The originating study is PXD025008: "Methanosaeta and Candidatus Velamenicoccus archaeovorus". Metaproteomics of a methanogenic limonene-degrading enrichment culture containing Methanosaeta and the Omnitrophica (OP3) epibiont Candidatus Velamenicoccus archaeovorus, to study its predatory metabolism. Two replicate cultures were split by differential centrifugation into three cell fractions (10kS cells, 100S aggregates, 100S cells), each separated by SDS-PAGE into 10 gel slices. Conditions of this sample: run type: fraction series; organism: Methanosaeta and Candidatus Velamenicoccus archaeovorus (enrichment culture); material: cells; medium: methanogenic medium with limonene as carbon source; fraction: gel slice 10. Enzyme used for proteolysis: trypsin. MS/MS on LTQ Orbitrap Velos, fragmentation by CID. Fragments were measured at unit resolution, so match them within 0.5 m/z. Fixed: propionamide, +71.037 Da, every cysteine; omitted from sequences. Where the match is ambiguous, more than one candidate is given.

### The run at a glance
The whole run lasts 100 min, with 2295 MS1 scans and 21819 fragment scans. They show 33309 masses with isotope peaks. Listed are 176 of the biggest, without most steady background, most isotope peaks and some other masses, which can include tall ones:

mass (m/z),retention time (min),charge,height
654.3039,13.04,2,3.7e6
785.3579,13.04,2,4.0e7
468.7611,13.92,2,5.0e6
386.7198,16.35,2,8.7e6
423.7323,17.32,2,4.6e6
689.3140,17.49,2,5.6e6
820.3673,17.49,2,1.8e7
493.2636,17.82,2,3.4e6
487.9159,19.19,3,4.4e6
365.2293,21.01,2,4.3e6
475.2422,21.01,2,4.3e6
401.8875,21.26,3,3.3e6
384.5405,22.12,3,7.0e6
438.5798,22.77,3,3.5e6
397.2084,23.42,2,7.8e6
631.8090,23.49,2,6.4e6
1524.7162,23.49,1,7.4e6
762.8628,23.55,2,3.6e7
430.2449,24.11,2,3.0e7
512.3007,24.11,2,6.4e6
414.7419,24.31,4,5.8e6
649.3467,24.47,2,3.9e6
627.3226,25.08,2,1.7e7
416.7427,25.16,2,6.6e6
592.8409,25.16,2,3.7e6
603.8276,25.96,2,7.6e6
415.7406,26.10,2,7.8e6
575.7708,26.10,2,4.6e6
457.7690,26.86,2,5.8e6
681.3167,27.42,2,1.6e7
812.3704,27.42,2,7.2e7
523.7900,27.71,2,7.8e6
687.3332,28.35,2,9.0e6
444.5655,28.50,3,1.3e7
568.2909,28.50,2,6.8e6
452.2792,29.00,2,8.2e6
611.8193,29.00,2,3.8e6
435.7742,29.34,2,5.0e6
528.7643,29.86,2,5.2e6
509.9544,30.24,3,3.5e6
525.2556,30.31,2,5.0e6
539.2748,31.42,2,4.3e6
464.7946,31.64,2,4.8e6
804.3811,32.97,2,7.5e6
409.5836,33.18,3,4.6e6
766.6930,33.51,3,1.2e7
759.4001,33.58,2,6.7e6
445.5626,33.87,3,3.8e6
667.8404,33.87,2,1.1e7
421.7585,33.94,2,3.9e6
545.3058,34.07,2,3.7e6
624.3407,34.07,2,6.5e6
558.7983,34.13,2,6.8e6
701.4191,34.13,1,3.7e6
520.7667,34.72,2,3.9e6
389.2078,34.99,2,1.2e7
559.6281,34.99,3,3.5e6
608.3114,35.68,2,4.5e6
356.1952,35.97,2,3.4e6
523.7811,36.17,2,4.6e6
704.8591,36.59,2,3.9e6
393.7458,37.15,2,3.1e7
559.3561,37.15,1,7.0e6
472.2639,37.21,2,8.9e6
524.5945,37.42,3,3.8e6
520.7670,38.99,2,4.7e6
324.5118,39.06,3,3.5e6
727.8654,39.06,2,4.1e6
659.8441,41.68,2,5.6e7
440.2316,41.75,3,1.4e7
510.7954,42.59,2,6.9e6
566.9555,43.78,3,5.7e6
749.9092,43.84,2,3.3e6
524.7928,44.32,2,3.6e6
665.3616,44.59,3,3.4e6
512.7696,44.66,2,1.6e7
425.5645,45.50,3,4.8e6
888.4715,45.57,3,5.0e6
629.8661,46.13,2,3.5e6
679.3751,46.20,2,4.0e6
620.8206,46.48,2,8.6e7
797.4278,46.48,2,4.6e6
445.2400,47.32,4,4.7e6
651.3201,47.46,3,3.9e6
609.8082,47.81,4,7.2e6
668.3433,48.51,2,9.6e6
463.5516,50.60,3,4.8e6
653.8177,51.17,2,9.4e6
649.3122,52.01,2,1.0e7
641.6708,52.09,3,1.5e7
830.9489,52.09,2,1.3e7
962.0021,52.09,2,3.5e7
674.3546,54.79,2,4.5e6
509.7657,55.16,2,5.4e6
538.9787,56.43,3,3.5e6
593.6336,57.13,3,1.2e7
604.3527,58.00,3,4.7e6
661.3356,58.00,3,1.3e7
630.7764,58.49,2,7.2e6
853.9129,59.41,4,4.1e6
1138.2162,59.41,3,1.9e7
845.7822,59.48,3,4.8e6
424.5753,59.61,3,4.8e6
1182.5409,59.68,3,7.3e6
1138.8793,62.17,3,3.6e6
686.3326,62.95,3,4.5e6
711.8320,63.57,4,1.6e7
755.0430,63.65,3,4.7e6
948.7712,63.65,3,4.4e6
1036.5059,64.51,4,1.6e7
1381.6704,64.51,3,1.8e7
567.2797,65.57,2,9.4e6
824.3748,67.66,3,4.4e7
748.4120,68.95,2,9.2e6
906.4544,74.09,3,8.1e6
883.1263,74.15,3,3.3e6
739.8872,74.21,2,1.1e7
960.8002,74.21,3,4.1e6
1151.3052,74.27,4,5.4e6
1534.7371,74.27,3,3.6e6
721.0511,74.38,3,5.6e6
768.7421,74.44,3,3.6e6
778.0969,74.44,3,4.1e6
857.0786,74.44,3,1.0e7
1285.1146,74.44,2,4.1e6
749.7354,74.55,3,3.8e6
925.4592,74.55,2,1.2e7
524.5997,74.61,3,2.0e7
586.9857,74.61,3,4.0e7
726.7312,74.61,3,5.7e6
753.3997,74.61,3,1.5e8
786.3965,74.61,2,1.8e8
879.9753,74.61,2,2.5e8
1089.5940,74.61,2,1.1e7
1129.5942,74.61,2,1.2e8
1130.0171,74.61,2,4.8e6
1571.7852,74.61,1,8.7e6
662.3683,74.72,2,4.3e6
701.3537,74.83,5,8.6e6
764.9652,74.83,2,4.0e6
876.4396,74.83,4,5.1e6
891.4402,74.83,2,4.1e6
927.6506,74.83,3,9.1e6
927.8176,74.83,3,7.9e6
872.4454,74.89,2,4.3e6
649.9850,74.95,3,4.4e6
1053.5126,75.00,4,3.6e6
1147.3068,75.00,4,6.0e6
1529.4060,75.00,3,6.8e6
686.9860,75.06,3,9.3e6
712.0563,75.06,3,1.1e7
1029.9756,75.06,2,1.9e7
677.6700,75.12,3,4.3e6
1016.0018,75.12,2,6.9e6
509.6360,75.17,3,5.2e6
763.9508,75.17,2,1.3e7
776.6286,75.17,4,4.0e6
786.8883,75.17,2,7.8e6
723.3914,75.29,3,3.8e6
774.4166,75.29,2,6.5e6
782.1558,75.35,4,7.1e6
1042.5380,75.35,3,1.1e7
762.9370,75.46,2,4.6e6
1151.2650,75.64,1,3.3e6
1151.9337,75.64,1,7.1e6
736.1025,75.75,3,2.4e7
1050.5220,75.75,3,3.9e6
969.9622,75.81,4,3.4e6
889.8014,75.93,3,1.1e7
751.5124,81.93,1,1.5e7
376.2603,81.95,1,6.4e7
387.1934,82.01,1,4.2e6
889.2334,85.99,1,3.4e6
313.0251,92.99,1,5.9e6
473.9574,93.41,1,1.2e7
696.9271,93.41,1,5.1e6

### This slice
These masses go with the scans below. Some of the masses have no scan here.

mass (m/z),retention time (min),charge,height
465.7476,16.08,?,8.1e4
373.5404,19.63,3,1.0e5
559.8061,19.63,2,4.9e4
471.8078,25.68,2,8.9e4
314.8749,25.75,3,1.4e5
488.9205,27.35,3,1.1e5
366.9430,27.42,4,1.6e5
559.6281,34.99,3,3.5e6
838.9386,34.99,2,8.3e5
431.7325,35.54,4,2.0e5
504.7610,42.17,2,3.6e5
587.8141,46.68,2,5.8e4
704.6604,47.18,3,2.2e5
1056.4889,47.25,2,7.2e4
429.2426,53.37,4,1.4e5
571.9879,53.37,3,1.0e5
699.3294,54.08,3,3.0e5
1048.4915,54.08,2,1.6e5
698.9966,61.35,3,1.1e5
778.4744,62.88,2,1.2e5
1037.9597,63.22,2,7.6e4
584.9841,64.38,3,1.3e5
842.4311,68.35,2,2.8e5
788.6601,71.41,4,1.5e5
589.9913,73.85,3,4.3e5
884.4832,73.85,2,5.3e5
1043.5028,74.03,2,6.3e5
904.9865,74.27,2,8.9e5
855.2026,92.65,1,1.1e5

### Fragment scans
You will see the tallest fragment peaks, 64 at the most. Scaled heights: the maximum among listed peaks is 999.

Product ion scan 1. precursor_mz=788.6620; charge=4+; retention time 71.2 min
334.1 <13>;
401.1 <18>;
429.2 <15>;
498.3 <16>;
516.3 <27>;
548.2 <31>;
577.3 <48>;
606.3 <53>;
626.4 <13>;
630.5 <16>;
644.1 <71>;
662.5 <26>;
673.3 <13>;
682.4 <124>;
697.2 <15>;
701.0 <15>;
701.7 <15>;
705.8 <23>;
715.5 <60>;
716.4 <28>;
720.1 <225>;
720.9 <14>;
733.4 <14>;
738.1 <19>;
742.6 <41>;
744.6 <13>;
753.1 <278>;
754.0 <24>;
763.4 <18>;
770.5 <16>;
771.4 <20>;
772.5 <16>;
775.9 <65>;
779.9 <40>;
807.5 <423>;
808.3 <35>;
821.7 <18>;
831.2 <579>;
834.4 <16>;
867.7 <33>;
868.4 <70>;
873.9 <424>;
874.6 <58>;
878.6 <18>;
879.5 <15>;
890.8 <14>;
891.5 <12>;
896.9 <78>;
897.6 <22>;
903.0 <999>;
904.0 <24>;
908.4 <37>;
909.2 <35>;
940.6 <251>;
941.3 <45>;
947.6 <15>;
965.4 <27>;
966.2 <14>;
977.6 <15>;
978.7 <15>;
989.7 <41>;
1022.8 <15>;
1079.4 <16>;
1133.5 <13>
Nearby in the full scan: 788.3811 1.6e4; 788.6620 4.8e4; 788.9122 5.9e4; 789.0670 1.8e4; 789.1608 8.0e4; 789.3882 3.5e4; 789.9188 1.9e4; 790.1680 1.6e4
Identified fragments: y25^3 (903.0), y23^3 (831.2), y24^3 (873.9), y22^3 (807.5), y21^3 (753.1), y26^3 (940.6), y20^3 (720.1), y19^3 (682.4), b7-H2O (715.5), y17^2 (908.4), b7-H2O isotope (716.4), b5-H2O (516.3), y18^2 (965.4), b6 (662.5)
Best candidate: EGFLSQAYVLDISSPGLDRPLATAGDFRR - 95%

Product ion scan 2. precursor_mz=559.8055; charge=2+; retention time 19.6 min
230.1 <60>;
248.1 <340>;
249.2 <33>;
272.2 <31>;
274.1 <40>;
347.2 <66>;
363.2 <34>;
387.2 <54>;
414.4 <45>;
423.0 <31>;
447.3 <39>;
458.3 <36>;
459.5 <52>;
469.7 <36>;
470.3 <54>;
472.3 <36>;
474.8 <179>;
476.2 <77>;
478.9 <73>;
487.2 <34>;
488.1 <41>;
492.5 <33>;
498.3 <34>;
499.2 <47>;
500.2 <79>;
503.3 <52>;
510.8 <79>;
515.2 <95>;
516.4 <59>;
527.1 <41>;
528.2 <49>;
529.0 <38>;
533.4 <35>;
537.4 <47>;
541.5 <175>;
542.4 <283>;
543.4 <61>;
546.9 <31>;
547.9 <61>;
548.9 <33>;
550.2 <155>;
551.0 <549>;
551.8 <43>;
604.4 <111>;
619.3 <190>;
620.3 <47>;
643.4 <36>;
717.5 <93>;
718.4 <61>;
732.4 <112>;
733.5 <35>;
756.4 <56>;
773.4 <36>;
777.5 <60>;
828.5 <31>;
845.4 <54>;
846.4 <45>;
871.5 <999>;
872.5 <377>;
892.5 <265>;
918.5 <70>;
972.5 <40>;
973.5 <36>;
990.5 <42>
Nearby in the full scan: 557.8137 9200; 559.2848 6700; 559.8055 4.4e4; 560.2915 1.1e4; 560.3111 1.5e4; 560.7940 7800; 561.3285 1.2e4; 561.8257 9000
Identified fragments: b8 (871.5), precursor-H2O^2 (551.0), b8 isotope (872.5), y2 (248.1), y5 (604.4), b5 (515.2), y6 (717.5), y4 (476.2), y2-H2O (230.1), b7 (756.4), y7 (845.4), b3 (274.1), b9 (972.5), y4-H2O (458.3), b6 (643.4), y3 (363.2), y7-NH3 (828.5)
Best candidate: SGEQLKLDTK - 99%

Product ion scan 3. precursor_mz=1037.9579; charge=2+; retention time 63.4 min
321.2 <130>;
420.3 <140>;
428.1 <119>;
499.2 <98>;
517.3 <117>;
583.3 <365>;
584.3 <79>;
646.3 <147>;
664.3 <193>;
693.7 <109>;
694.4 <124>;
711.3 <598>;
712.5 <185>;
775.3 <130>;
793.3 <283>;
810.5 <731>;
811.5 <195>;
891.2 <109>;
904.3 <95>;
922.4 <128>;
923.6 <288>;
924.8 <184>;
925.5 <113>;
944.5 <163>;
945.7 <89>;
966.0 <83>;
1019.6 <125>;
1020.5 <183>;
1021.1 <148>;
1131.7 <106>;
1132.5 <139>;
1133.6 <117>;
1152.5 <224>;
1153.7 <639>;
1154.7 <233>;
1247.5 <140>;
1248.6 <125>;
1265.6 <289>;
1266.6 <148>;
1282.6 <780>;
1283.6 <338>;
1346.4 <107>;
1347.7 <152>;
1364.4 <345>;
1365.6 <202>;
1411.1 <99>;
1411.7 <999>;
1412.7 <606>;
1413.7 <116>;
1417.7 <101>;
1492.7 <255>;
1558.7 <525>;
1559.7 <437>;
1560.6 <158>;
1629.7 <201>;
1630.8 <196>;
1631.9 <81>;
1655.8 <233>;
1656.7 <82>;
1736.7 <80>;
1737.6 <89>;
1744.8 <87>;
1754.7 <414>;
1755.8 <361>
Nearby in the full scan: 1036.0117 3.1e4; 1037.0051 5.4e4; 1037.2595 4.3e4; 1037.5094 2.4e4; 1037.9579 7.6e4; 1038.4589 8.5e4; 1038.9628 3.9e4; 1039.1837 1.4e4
Identified fragments: y12 (1411.7), y11 (1282.6), y7 (810.5), y10 (1153.7), y12 isotope (1412.7), y6 (711.3), y13 (1558.7), y13 isotope (1559.7), b16 (1754.7), y5 (583.3), b16 isotope (1755.8), b13 (1364.4), y11 isotope (1283.6), y11-NH3 or b12 (1265.6), y8 (923.6), b8 (793.3), b14 (1492.7), b15 (1655.8), y10 isotope (1154.7), b11 (1152.5), b13 isotope (1365.6), y14 (1629.7), y14 isotope (1630.8), y7 isotope (811.5), b7 (664.3), y6 isotope (712.5), b7-H2O (646.3), b12-H2O (1247.5), y4 (420.3), y3 (321.2), b8-H2O (775.3), b9 (922.4), b12-H2O isotope (1248.6), y6-NH3 (694.4), b5-H2O (428.1), b6 (517.3), b6-H2O (499.2), b9-H2O (904.3), b16-H2O isotope (1737.6), y15 (1744.8), y17^2 (966.0), b15 isotope (1656.7), b16-H2O (1736.7), y5 isotope (584.3)
Best candidate: SGADDAFEEDDIVQYVSSK - 99%

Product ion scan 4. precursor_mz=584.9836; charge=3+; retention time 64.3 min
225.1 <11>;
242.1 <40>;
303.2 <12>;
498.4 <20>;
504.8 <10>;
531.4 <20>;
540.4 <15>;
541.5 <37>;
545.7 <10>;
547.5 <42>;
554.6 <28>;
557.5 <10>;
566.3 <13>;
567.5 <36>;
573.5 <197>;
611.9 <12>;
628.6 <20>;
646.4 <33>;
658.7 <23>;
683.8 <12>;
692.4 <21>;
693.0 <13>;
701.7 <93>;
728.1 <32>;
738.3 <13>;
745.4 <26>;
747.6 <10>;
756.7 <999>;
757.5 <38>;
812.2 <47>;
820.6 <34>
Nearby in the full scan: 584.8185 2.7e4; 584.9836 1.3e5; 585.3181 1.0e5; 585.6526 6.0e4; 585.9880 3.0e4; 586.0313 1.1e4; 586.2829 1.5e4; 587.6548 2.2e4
Identified fragments: y14^2 (756.7), y15^3 (547.5), b2 (242.1), y15^2 (820.6), y6 (646.4), y13^2 (728.1), y7 (745.4), y12^2 (692.4), y5 (531.4)
Best candidate: LQGAQFLHLVDLDGAR - 99%

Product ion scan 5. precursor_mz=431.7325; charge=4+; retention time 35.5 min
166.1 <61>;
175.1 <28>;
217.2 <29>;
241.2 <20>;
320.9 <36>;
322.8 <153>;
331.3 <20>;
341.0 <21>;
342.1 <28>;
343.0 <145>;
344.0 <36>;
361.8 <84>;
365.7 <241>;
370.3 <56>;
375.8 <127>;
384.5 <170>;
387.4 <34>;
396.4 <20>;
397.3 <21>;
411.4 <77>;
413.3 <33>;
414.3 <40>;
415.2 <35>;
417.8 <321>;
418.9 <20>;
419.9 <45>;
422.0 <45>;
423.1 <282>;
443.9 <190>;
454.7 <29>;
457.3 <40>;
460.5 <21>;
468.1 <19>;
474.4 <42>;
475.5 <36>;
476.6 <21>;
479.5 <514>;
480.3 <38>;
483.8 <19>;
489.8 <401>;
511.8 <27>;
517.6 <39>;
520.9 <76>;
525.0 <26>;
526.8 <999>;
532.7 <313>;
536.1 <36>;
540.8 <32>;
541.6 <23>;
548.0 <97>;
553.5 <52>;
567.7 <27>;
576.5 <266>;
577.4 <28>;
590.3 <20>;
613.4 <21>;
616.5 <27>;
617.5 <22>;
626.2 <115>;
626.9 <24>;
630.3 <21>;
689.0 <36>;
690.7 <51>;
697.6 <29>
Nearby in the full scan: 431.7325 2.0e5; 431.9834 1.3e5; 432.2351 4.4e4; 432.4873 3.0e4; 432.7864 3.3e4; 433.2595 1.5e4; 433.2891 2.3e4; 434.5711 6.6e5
Identified fragments: y8^2 (479.5), y13^3 (489.8), y11^3 (417.8), y14^3 (532.7), y10^2 or b11^2 (576.5), y9^3 (365.7), y7^2 (443.9), y5^2 (322.8), y11^2 (626.2), y9^2 (548.0), y1 (175.1), b6 (630.3)
Best candidate: KESEVGHAIEAIERR - 99%

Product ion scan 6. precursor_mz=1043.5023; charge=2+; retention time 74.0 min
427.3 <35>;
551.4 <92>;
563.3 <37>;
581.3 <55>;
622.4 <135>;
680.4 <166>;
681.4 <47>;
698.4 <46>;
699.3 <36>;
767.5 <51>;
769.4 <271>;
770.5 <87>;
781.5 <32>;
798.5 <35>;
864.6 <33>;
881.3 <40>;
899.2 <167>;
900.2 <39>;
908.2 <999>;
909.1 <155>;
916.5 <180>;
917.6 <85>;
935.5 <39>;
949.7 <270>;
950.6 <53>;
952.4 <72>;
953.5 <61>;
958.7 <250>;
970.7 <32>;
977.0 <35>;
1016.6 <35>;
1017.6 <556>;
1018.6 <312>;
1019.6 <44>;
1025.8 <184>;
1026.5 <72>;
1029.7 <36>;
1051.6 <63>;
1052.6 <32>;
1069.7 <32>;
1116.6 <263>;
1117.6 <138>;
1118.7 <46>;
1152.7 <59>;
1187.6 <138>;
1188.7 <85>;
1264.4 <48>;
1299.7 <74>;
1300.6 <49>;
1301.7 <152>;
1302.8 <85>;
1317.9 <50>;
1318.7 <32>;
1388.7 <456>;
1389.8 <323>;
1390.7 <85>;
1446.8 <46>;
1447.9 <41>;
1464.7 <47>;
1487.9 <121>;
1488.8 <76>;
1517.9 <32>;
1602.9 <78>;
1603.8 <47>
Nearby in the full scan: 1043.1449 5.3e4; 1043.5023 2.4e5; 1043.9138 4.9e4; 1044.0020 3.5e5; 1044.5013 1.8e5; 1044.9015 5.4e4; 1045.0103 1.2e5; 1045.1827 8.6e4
Identified fragments: none
Best candidate: no confident match

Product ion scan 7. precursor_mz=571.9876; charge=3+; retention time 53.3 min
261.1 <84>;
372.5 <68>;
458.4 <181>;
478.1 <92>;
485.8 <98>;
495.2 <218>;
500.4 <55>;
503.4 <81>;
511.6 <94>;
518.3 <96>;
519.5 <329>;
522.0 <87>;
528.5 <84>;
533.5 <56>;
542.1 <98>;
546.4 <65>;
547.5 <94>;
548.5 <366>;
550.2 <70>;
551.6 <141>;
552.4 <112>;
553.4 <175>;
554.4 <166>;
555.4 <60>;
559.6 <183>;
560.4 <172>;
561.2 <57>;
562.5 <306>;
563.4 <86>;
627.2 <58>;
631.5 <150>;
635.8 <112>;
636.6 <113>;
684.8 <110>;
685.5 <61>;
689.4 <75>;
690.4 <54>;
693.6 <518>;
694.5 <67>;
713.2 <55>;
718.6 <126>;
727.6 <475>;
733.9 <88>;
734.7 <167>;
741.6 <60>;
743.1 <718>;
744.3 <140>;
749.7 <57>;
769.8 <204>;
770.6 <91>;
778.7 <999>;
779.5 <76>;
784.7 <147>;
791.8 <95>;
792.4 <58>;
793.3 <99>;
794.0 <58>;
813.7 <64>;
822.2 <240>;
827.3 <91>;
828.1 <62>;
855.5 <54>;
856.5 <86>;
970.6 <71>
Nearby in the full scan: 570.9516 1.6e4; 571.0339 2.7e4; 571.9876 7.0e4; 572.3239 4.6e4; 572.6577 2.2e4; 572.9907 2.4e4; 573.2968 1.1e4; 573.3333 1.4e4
Identified fragments: y13^2 (778.7), y12^2 (743.1), y11^2 (693.6), b13^2 (727.6), y14^3 (548.5), y13^3 (519.5), y14^2 (822.2), y5 (631.5), b14^2 (784.7), b13-H2O^2 (718.6), y10^2 (635.8), b9^2 (485.8), y4 (518.3), y2 (261.1), b9 (970.6), b7 (713.2), y7-H2O (855.5)
Best candidate: ASAVDRLQELIKENK - 99%

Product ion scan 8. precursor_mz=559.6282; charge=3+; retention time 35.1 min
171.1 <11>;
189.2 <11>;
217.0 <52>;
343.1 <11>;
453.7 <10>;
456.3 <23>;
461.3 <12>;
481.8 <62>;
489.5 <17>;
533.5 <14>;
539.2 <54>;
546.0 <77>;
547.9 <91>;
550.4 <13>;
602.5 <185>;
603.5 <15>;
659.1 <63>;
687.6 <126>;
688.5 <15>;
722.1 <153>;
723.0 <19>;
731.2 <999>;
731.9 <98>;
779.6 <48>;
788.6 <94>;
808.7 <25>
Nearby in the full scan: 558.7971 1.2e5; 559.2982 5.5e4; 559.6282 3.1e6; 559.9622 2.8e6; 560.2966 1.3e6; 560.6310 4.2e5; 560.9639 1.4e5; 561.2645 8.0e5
Identified fragments: y14^2 (731.2), y11^2 (602.5), y14-H2O^2 (722.1), y13^2 (687.6), y15^2 (788.6), y10^2 (546.0), y12^2 (659.1), b2 (217.0), y15-H2O^2 (779.6), b5-H2O (456.3)
Best candidate: TDSGLIIASDKDNSLK - 99%

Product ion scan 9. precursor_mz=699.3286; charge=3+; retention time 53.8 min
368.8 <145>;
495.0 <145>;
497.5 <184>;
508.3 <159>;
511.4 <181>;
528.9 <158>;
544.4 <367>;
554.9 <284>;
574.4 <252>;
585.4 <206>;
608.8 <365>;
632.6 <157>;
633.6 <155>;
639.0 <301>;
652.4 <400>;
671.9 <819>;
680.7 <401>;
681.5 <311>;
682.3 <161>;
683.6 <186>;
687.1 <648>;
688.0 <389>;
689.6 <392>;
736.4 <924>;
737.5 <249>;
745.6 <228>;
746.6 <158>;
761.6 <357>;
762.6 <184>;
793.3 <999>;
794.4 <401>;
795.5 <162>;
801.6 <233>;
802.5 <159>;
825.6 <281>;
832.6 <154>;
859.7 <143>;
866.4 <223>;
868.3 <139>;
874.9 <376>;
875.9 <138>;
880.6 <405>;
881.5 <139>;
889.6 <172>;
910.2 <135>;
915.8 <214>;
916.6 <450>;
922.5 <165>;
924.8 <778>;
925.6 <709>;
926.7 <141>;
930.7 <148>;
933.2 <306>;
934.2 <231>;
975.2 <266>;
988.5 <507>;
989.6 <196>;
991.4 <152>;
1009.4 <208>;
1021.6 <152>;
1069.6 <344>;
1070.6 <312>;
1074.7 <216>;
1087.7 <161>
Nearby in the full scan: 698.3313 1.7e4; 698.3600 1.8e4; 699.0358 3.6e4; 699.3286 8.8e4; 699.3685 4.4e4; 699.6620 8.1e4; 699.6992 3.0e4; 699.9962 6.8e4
Identified fragments: y7 (793.3), y6 (736.4), b14-H2O^2 (671.9), b10 (988.5), y8 (880.6), b14^2 (680.7), y7 isotope (794.4), b13^2 (652.4), b11^2 (544.4), b12^2 (608.8), b18^2 (933.2), y10^2 (554.9), y19^2 (975.2), y6 isotope (737.5), y9 (1009.4), b10 isotope (989.6), b9 (889.6), b11 (1087.7), y4 (508.3), y16^2 (832.6), y9-H2O (991.4), y6^2 (368.8), b10^2 (495.0), y8 isotope (881.5), b17^2 (868.3)
Best candidate: FVADAQEAGVVESGPMFEGR - 99%

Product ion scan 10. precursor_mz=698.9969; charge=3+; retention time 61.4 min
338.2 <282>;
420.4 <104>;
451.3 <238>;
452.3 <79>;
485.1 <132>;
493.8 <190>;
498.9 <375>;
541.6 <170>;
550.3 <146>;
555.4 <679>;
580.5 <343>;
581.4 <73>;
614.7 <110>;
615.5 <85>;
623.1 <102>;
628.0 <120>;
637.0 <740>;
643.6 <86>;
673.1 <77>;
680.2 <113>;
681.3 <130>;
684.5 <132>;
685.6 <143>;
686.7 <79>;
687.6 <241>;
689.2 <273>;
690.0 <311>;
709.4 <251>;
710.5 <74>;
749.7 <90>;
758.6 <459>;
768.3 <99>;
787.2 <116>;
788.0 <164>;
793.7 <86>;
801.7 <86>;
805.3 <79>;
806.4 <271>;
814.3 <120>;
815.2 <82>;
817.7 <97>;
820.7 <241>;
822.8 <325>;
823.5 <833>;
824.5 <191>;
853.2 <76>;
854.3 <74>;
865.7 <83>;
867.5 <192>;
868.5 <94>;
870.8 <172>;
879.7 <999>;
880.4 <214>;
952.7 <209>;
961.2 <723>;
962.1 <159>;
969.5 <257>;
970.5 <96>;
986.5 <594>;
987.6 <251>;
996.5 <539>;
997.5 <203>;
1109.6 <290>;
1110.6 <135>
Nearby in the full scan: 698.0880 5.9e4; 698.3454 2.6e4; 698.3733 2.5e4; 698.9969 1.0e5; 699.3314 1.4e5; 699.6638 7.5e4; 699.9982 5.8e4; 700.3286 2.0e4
Identified fragments: b14^2 (879.7), y6 (823.5), b10^2 (637.0), b15^2 (961.2), b9^2 (555.4), y7 (986.5), b8 (996.5), b12^2 (758.6), b8^2 (498.9), y4 (580.5), b13^2 (822.8), b9 (1109.6), y2 (338.2), y6-NH3 (806.4), y7-NH3 (969.5), y5 (709.4), y7 isotope (987.6), y3 (451.3), b8 isotope (997.5), b7 (867.5), y6 isotope (824.5), y7^2 (493.8), y8^2 (550.3), b9 isotope (1110.6), b10-H2O^2 (628.0), b6 (768.3), y7-NH3 isotope (970.5), b7 isotope (868.5), y6-H2O (805.3), y3 isotope (452.3), y5 isotope (710.5), y4 isotope (581.4)
Best candidate: DFRGEYVEIYNEELYR - 99%

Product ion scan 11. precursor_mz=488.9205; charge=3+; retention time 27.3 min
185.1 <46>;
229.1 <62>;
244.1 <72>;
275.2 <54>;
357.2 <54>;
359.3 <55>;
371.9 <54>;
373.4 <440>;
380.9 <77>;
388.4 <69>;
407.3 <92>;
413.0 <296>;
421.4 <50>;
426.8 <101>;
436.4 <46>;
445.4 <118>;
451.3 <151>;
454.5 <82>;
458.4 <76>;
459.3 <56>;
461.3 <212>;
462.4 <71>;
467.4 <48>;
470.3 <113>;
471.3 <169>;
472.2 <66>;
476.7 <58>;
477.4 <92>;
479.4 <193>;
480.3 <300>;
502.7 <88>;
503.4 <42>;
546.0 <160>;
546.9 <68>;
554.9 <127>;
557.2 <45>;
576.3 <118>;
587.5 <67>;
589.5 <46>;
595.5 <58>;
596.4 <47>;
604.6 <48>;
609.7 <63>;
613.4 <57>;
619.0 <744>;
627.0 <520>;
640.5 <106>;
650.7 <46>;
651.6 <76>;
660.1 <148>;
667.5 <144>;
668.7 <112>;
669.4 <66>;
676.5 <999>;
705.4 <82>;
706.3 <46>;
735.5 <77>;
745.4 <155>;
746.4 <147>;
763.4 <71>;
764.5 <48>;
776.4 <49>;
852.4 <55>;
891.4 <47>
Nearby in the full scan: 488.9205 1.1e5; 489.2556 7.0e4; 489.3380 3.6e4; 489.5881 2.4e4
Identified fragments: y10^2 (676.5), y9^2 (619.0), y9^3 (413.0), y3 (461.3), y10^3 (451.3), b10^2 (660.1), y10-H2O^2 (667.5), y8^2 (554.9), y4 (576.3), b7^2 (445.4), y6^2 (426.8), b8^2 (502.7), y5 (705.4), b6^2 (380.9), y3 isotope (462.4), b2 (229.1), b5 (613.4), y6 (852.4), y2 (275.2), b3 (357.2), b4-H2O (467.4), y5 isotope (706.3)
Best candidate: IDKQKFEDWQK - 99%

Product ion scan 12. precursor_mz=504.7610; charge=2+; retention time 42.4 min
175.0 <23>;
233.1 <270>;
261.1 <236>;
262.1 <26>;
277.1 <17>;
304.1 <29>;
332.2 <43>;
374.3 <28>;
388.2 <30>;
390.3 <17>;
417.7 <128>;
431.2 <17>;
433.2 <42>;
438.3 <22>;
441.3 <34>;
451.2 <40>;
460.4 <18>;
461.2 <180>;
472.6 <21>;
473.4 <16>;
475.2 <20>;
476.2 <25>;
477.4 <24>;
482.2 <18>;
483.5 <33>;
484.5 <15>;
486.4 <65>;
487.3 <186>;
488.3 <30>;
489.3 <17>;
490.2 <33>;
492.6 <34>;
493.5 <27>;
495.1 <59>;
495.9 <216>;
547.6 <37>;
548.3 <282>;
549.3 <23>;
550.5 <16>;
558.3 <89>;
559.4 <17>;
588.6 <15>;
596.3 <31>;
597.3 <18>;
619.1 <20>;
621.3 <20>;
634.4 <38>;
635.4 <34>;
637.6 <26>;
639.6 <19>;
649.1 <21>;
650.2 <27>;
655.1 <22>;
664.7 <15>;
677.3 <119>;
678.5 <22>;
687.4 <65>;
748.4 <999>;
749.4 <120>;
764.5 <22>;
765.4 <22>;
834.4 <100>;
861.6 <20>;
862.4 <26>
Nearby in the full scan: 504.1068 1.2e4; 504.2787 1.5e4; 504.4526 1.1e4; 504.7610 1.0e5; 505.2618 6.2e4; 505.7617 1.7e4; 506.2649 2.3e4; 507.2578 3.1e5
Identified fragments: y6 (748.4), y4 (548.3), a2 (233.1), b2 (261.1), precursor-H2O^2 (495.9), b4 (461.2), y6 isotope (749.4), y5 (677.3), b7 (834.4), b5 (558.3), b6-H2O (687.4), b3 (332.2), y3 (451.2), y1 (175.0), y4 isotope (549.3), y5 isotope (678.5), b5 isotope (559.4)
Best candidate: FIAEPFER - 99%

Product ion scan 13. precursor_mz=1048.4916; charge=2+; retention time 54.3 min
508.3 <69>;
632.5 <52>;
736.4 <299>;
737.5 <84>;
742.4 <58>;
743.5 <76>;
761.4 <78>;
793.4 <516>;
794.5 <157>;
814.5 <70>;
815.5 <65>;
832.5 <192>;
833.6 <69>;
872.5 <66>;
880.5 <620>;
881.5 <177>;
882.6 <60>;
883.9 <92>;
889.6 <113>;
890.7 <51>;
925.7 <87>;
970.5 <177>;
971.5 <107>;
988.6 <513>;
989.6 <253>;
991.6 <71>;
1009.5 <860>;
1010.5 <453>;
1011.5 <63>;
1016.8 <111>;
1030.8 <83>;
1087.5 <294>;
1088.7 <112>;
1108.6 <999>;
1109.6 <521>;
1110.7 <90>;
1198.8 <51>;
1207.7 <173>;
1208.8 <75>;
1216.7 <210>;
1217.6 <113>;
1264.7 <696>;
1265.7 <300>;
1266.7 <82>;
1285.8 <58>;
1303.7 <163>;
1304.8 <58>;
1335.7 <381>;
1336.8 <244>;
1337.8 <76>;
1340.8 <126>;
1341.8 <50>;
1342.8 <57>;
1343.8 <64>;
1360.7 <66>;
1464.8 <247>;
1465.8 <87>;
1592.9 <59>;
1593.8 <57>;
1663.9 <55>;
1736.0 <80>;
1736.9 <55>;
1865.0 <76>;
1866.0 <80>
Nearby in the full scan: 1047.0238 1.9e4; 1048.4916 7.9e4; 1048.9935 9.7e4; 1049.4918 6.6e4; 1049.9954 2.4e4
The same neutral mass as scan 9, in a different charge state and at about the same time. The peaks in common include scan 9's b9, b10, b11, y4, y6, y7, y8 and y9.
Identified fragments: y10 (1108.6), y9 (1009.5), y12 (1264.7), y8 (880.5), y10 isotope (1109.6), y7 (793.4), b10 (988.6), y9 isotope (1010.5), y13 (1335.7), y12 isotope (1265.7), y6 (736.4), b11 (1087.5), b10 isotope (989.6), y14 (1464.8), y13 isotope (1336.8), b12 (1216.7), b8 (832.5), b10-H2O (970.5), y8 isotope (881.5), y11 (1207.7), b13 (1303.7), y7 isotope (794.5), b9 (889.6), b12 isotope (1217.6), b11 isotope (1088.7), y14 isotope (1465.8), y18^2 (925.7), y6 isotope (737.5), b17 (1736.0), b18 isotope (1866.0), b7 (761.4), b7-H2O (743.5), b18 (1865.0), y11 isotope (1208.8), y9-H2O (991.6), b8-H2O (814.5), y4 (508.3), b8 isotope (833.6), b9-NH3 (872.5), b14 (1360.7), b14-NH3 (1343.8), y15 (1592.9), b13 isotope (1304.8), b14-H2O (1342.8), y15 isotope (1593.8), b17 isotope (1736.9), y16 (1663.9), b6 (632.5), b9 isotope (890.7), b12-H2O (1198.8)
Best candidate: FVADAQEAGVVESGPMFEGR - 99%

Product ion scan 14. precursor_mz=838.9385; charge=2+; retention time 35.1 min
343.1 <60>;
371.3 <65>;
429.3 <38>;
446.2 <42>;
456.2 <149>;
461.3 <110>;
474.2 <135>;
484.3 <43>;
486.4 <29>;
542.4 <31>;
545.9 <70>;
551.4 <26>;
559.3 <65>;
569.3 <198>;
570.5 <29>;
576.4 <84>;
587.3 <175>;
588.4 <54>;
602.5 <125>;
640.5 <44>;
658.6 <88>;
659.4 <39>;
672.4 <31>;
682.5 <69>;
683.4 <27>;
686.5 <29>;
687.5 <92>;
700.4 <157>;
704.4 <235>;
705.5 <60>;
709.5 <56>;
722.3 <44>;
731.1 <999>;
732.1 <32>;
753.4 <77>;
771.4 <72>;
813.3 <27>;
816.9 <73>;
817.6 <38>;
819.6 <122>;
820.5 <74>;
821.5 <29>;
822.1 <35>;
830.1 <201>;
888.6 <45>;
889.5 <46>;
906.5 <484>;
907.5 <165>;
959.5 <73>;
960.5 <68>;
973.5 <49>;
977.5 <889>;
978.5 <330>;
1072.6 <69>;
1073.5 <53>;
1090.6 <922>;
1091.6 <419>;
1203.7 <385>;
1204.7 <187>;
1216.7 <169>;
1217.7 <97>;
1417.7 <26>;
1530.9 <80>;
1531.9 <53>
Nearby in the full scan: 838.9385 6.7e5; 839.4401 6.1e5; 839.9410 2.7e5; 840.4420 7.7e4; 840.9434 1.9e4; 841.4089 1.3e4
Same neutral mass as scan 8, at another charge and at about the same time. Recurring here: that scan's y10^2, y11^2 and y14^2.
Identified fragments: y14^2 (731.1), y10 (1090.6), y9 (977.5), y8 (906.5), y10 isotope (1091.6), y11 (1203.7), y9 isotope (978.5), y6 (704.4), precursor-H2O^2 (830.1), b6-H2O (569.3), y11 isotope (1204.7), b6 (587.3), b12 (1216.7), y8 isotope (907.5), b7 (700.4), b5-H2O (456.2), b5 (474.2), y11^2 (602.5), y7 (819.6), y4 (461.3), b12 isotope (1217.7), y13^2 or y6-NH3 (687.5), y5 (576.4), b15 (1530.9), b8-H2O (753.4), y7 isotope (820.5), y9-H2O (959.5), b8 (771.4), y10^2 (545.9), y10-H2O (1072.6), b7-H2O (682.5), b4-H2O (343.1), y6 isotope (705.5), b6 isotope (588.4), b15 isotope (1531.9), b10 (973.5), y8-NH3 (889.5), y8-H2O (888.6), a5 (446.2), a7 (672.4), b6-H2O isotope (570.5), b14 (1417.7)
Best candidate: TDSGLIIASDKDNSLK - 99%

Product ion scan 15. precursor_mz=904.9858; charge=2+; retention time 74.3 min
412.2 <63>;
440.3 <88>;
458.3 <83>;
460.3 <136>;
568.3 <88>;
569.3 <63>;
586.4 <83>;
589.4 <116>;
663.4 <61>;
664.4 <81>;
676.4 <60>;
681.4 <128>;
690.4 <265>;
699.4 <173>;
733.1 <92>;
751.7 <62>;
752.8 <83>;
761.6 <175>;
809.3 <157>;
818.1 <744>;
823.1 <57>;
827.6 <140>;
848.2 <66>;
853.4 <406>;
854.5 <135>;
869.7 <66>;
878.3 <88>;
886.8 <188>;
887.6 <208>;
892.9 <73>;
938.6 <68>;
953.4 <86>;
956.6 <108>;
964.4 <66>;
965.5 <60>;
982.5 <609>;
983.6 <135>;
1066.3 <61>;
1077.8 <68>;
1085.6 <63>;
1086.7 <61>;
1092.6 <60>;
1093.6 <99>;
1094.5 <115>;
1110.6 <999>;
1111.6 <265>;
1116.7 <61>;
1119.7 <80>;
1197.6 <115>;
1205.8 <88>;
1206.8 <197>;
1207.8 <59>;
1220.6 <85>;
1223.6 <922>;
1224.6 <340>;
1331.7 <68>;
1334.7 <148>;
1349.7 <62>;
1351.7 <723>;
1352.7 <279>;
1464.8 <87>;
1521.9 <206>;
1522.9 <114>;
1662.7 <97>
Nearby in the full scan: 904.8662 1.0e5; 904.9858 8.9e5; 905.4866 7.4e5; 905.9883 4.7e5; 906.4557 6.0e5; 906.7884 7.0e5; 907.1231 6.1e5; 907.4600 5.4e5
Identified fragments: y9 (1110.6), y10 (1223.6), y14^2 (818.1), y11 (1351.7), y8 (982.5), y7 (853.4), y10 isotope (1224.6), y11 isotope (1352.7), y6 (690.4), y9 isotope (1111.6), y13 (1521.9), y13^2 (761.6), b7 (699.4), y11-NH3 (1334.7), b8 (827.6), y4 (460.3), y7 isotope (854.5), y8 isotope (983.6), b7-H2O (681.4), y5 (589.4), y13 isotope (1522.9), b9 (956.6), y9-NH3 (1093.6), y12^2 (733.1), b6-H2O (568.3), b5-H2O (440.3), y12 (1464.8), b11 (1220.6), b6 (586.4), b5 (458.3), b10 (1119.7), b9-H2O (938.6), b12-H2O (1331.7), y8-H2O (964.4), b12 (1349.7), y11^2 (676.4), y9-H2O (1092.6)
Best candidate: SSIGLQLQEYTESLLK - 99%

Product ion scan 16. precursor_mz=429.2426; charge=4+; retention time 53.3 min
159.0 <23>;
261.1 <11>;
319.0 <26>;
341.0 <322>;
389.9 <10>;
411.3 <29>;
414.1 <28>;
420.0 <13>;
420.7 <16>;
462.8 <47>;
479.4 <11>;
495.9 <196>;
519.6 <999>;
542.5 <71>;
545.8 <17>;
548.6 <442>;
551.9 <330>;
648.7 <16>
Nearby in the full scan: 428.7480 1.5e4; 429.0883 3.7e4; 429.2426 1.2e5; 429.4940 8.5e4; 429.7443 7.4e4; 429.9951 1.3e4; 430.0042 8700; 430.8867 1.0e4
Identified fragments: y13^3 (519.6), y14^3 (548.6), y12^3 (495.9), y11^3 (462.8), b2 (159.0)
Best candidate: ASAVDRLQELIKENK - 99%

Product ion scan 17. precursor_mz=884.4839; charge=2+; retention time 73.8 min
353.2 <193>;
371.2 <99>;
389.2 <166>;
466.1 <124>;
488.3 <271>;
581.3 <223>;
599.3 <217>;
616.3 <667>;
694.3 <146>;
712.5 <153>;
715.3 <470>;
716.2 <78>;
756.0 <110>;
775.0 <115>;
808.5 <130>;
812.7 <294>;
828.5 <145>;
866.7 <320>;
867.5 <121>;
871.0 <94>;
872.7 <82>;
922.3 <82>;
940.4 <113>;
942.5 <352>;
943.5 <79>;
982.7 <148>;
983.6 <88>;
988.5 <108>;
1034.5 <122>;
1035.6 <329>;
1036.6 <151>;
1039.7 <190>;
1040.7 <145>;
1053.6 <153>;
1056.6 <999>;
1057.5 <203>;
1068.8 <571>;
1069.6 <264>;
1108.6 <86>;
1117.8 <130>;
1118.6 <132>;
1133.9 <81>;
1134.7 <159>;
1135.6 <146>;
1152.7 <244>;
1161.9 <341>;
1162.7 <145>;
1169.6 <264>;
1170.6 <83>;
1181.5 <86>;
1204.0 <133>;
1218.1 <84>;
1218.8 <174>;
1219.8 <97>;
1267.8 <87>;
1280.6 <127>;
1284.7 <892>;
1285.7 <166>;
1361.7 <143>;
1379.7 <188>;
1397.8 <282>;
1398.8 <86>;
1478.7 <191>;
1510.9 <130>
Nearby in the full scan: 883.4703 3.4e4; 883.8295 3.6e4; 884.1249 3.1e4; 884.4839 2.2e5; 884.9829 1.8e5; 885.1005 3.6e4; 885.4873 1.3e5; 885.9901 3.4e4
Identified fragments: y9 (1056.6), y11 (1284.7), y5 (616.3), y6 (715.3), y8 (942.5), y12 (1397.8), y4 (488.3), y10 (1169.6), b10 or y10-NH3 (1152.7), b5-H2O (581.3), b5 or y5-NH3 (599.3), y9 isotope (1057.5), b3-H2O (353.2), b13 (1478.7), b12 (1379.7), y3 (389.2), y11 isotope (1285.7), b9 (1053.6), b6 (712.5), b6-H2O (694.3), y7 (828.5), b12-H2O (1361.7), y13 (1510.9), b11 (1280.6), b8 (940.4), y13^2 (756.0), b3 (371.2), y12 isotope (1398.8), y10 isotope (1170.6), y8 isotope (943.5), y6 isotope (716.2)
Best candidate: EQIIDINNLVQVVDR - 99%

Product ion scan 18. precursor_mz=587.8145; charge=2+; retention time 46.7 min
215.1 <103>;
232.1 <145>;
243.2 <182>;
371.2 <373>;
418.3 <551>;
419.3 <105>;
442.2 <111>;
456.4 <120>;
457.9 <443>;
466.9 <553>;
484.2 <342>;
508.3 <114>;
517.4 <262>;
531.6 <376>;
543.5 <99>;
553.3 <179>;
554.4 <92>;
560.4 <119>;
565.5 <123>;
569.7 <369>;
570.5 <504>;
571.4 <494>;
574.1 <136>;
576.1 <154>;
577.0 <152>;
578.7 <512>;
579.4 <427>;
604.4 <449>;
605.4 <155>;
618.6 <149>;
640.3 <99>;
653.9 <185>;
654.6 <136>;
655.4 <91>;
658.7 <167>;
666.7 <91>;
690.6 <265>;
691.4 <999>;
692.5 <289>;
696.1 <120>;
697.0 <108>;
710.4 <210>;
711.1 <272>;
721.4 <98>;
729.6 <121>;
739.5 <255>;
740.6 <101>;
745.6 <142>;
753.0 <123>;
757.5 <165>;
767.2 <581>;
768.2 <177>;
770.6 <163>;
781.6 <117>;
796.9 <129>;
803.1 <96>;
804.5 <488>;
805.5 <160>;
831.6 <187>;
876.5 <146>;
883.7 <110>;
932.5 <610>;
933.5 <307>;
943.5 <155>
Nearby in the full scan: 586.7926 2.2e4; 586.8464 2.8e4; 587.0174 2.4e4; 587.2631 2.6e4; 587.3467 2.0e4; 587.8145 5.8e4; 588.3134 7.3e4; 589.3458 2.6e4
Identified fragments: y6 (691.4), y8 (932.5), y8^2 (466.9), y3 (418.3), precursor-H2O^2 (578.7), y7 (804.5), y5 (604.4), y9^2 (531.6), b3 (371.2), b4 (484.2), y8 isotope (933.5), y6 isotope (692.5), y4 (517.4), b7-H2O (739.5), b2 (243.2), b5-H2O (553.3), b7 (757.5), y7 isotope (805.5), b8 (943.5), y5 isotope (605.4), y2 (232.1), a4 (456.4), y3 isotope (419.3), a2 or y2-NH3 (215.1), b7-H2O isotope (740.6)
Best candidate: IEQLSSVWGR - 99%

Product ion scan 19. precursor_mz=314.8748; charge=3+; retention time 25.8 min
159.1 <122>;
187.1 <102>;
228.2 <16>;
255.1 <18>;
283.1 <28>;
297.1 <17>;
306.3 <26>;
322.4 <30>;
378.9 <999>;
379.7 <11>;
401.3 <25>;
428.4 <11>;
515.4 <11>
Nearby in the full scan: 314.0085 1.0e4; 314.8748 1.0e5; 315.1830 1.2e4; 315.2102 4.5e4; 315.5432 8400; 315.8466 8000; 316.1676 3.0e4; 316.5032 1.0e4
Identified fragments: y6^2 (378.9), a2 (159.1), b2 (187.1), y5^2 (322.4), b3-NH3 (283.1)
Best candidate: SVIINLKR - 90%

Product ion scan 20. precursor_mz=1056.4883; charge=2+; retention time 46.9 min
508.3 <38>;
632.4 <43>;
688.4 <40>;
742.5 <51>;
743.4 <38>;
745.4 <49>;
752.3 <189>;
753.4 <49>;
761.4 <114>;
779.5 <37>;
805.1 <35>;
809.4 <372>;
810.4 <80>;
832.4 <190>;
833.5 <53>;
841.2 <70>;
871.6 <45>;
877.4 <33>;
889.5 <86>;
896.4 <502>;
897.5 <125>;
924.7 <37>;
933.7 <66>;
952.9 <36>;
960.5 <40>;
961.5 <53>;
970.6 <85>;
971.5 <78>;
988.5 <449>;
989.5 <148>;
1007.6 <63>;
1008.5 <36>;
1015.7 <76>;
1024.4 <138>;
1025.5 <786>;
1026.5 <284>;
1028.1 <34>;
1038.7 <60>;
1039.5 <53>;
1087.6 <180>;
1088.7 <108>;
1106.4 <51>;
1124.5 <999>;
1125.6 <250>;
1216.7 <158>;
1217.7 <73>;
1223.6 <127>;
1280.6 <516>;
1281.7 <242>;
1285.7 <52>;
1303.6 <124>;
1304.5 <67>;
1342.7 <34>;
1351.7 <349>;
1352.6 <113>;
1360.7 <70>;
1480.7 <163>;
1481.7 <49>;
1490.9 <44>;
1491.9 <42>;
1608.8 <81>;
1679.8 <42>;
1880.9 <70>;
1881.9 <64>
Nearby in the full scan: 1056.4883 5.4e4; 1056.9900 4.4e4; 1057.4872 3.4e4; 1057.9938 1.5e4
Relative to scan 13, the neutral mass is about 15.99 Da heavier. Shared peaks include scan 13's b8, b9, b10, b11, b12, b13, b14 and y4. Moved by the same mass: that scan's b18 to 1880.9, y6 to 752.3, y7 to 809.4, y8 to 896.4, y9 to 1025.5.
Identified fragments: y10 (1124.5), y9 (1025.5), y12 (1280.6), y8 (896.4), b10 (988.5), y7 (809.4), y13 (1351.7), y9 isotope (1026.5), y10 isotope (1125.6), y12 isotope (1281.7), b8 (832.4), y6 (752.3), b11 (1087.6), y14 (1480.7), b12 (1216.7), b10 isotope (989.5), y11 (1223.6), y8 isotope (897.5), b13 (1303.6), b7 (761.4), y13 isotope (1352.6), b11 isotope (1088.7), b9 (889.5), b10-H2O (970.6), y15 (1608.8), y7 isotope (810.4), b12 isotope (1217.7), b18 (1880.9), b14 (1360.7), b13 isotope (1304.5), b18 isotope (1881.9), y9-H2O (1007.6), b8 isotope (833.5), b13-H2O (1285.7), y14 isotope (1481.7), y6 isotope (753.4), b6 (632.4), y16 (1679.8), a10 (960.5), y4 (508.3), y15^2 (805.1), b14-H2O (1342.7)
Best candidate: FVADAQEAGVVESGPM(ox)FEGR - 99%

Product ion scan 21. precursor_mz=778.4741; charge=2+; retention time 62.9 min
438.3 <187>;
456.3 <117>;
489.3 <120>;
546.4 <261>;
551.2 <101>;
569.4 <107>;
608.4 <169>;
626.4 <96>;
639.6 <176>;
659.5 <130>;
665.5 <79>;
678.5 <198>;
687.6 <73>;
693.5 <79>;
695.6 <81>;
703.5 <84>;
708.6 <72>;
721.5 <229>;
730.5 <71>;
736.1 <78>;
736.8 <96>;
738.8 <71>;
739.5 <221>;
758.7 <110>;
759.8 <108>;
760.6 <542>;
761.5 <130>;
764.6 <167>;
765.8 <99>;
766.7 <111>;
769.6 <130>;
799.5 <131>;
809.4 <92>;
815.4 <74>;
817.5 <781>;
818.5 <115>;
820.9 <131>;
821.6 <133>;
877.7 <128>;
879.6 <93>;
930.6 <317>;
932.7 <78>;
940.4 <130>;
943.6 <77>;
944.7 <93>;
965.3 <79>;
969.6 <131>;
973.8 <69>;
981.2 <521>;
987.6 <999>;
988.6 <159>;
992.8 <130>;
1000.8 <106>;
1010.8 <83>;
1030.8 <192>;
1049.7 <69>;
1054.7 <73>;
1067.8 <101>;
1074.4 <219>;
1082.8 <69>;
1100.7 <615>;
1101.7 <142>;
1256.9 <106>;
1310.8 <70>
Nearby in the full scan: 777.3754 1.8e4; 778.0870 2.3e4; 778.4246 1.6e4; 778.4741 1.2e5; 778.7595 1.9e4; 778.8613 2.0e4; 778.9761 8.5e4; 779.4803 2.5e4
Identified fragments: y11 (987.6), y9 (817.5), y12 (1100.7), y8 (760.6), y10 (930.6), y6 (546.4), b8-H2O (721.5), b8 (739.5), y15^2 (678.5), b5-H2O (438.3), b7-H2O (608.4), y11 isotope (988.6), y12 isotope (1101.7), y9-H2O (799.5), y11-H2O (969.6), y7 (659.5), y8 isotope (761.5), precursor-H2O^2 (769.6), y5 (489.3), b5 (456.3), y9 isotope (818.5), b6 (569.4), y14 (1256.9), b12 (1067.8), b7 (626.4), b10-H2O (879.6), b11 (1010.8), b15 (1310.8), y12-H2O (1082.8), b12-H2O (1049.7)
Best candidate: ISVGVIGLGTIGSGVVK - 99%

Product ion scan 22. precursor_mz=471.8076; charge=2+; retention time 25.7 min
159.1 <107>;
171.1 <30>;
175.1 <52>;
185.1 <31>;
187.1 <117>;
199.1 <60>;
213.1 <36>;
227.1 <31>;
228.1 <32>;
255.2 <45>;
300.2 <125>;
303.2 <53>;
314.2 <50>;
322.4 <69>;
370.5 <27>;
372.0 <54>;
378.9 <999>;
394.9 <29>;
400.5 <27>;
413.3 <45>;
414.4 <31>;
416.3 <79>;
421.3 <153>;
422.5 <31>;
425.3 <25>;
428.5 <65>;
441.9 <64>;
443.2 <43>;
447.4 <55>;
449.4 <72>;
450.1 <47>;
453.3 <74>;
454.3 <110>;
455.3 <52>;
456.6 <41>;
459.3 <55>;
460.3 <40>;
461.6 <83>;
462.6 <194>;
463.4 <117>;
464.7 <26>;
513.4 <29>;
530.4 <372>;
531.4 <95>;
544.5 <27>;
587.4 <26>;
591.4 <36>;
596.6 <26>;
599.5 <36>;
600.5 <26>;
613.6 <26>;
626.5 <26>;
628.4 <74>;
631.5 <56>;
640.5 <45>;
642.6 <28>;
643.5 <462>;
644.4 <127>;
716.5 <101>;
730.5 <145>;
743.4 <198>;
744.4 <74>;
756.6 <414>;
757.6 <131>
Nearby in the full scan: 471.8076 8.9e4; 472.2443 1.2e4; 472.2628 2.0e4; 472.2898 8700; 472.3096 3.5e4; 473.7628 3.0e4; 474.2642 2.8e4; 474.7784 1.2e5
Identified fragments: y6^2 (378.9), y5 (643.5), y6 (756.6), y4 (530.4), y6 isotope (757.6), y5 isotope (644.4), b3 (300.2), b2 (187.1), a2 (159.1), y4 isotope (531.4), y3 (416.3), y2 (303.2), y1 (175.1), b6 (640.5), b4 (413.3)
Best candidate: SVIINLKR - 99%

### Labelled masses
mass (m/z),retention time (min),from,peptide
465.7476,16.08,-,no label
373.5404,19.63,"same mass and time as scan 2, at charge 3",SGEQLKLDTK
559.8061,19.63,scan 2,SGEQLKLDTK
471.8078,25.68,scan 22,SVIINLKR
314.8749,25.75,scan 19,SVIINLKR
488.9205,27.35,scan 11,IDKQKFEDWQK
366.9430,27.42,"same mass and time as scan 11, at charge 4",IDKQKFEDWQK
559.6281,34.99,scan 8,TDSGLIIASDKDNSLK
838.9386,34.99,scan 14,TDSGLIIASDKDNSLK
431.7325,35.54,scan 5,KESEVGHAIEAIERR
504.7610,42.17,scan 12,FIAEPFER
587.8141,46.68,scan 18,IEQLSSVWGR
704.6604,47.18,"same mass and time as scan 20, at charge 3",FVADAQEAGVVESGPM(ox)FEGR
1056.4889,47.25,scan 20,FVADAQEAGVVESGPM(ox)FEGR
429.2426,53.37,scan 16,ASAVDRLQELIKENK
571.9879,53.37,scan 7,ASAVDRLQELIKENK
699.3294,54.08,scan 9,FVADAQEAGVVESGPMFEGR
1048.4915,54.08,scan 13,FVADAQEAGVVESGPMFEGR
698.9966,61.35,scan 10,DFRGEYVEIYNEELYR
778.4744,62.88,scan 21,ISVGVIGLGTIGSGVVK
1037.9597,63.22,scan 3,SGADDAFEEDDIVQYVSSK
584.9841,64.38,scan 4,LQGAQFLHLVDLDGAR
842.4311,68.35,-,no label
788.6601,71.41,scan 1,EGFLSQAYVLDISSPGLDRPLATAGDFRR
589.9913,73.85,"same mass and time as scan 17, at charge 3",EQIIDINNLVQVVDR
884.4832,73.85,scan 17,EQIIDINNLVQVVDR
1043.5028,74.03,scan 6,no label
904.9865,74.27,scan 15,SSIGLQLQEYTESLLK
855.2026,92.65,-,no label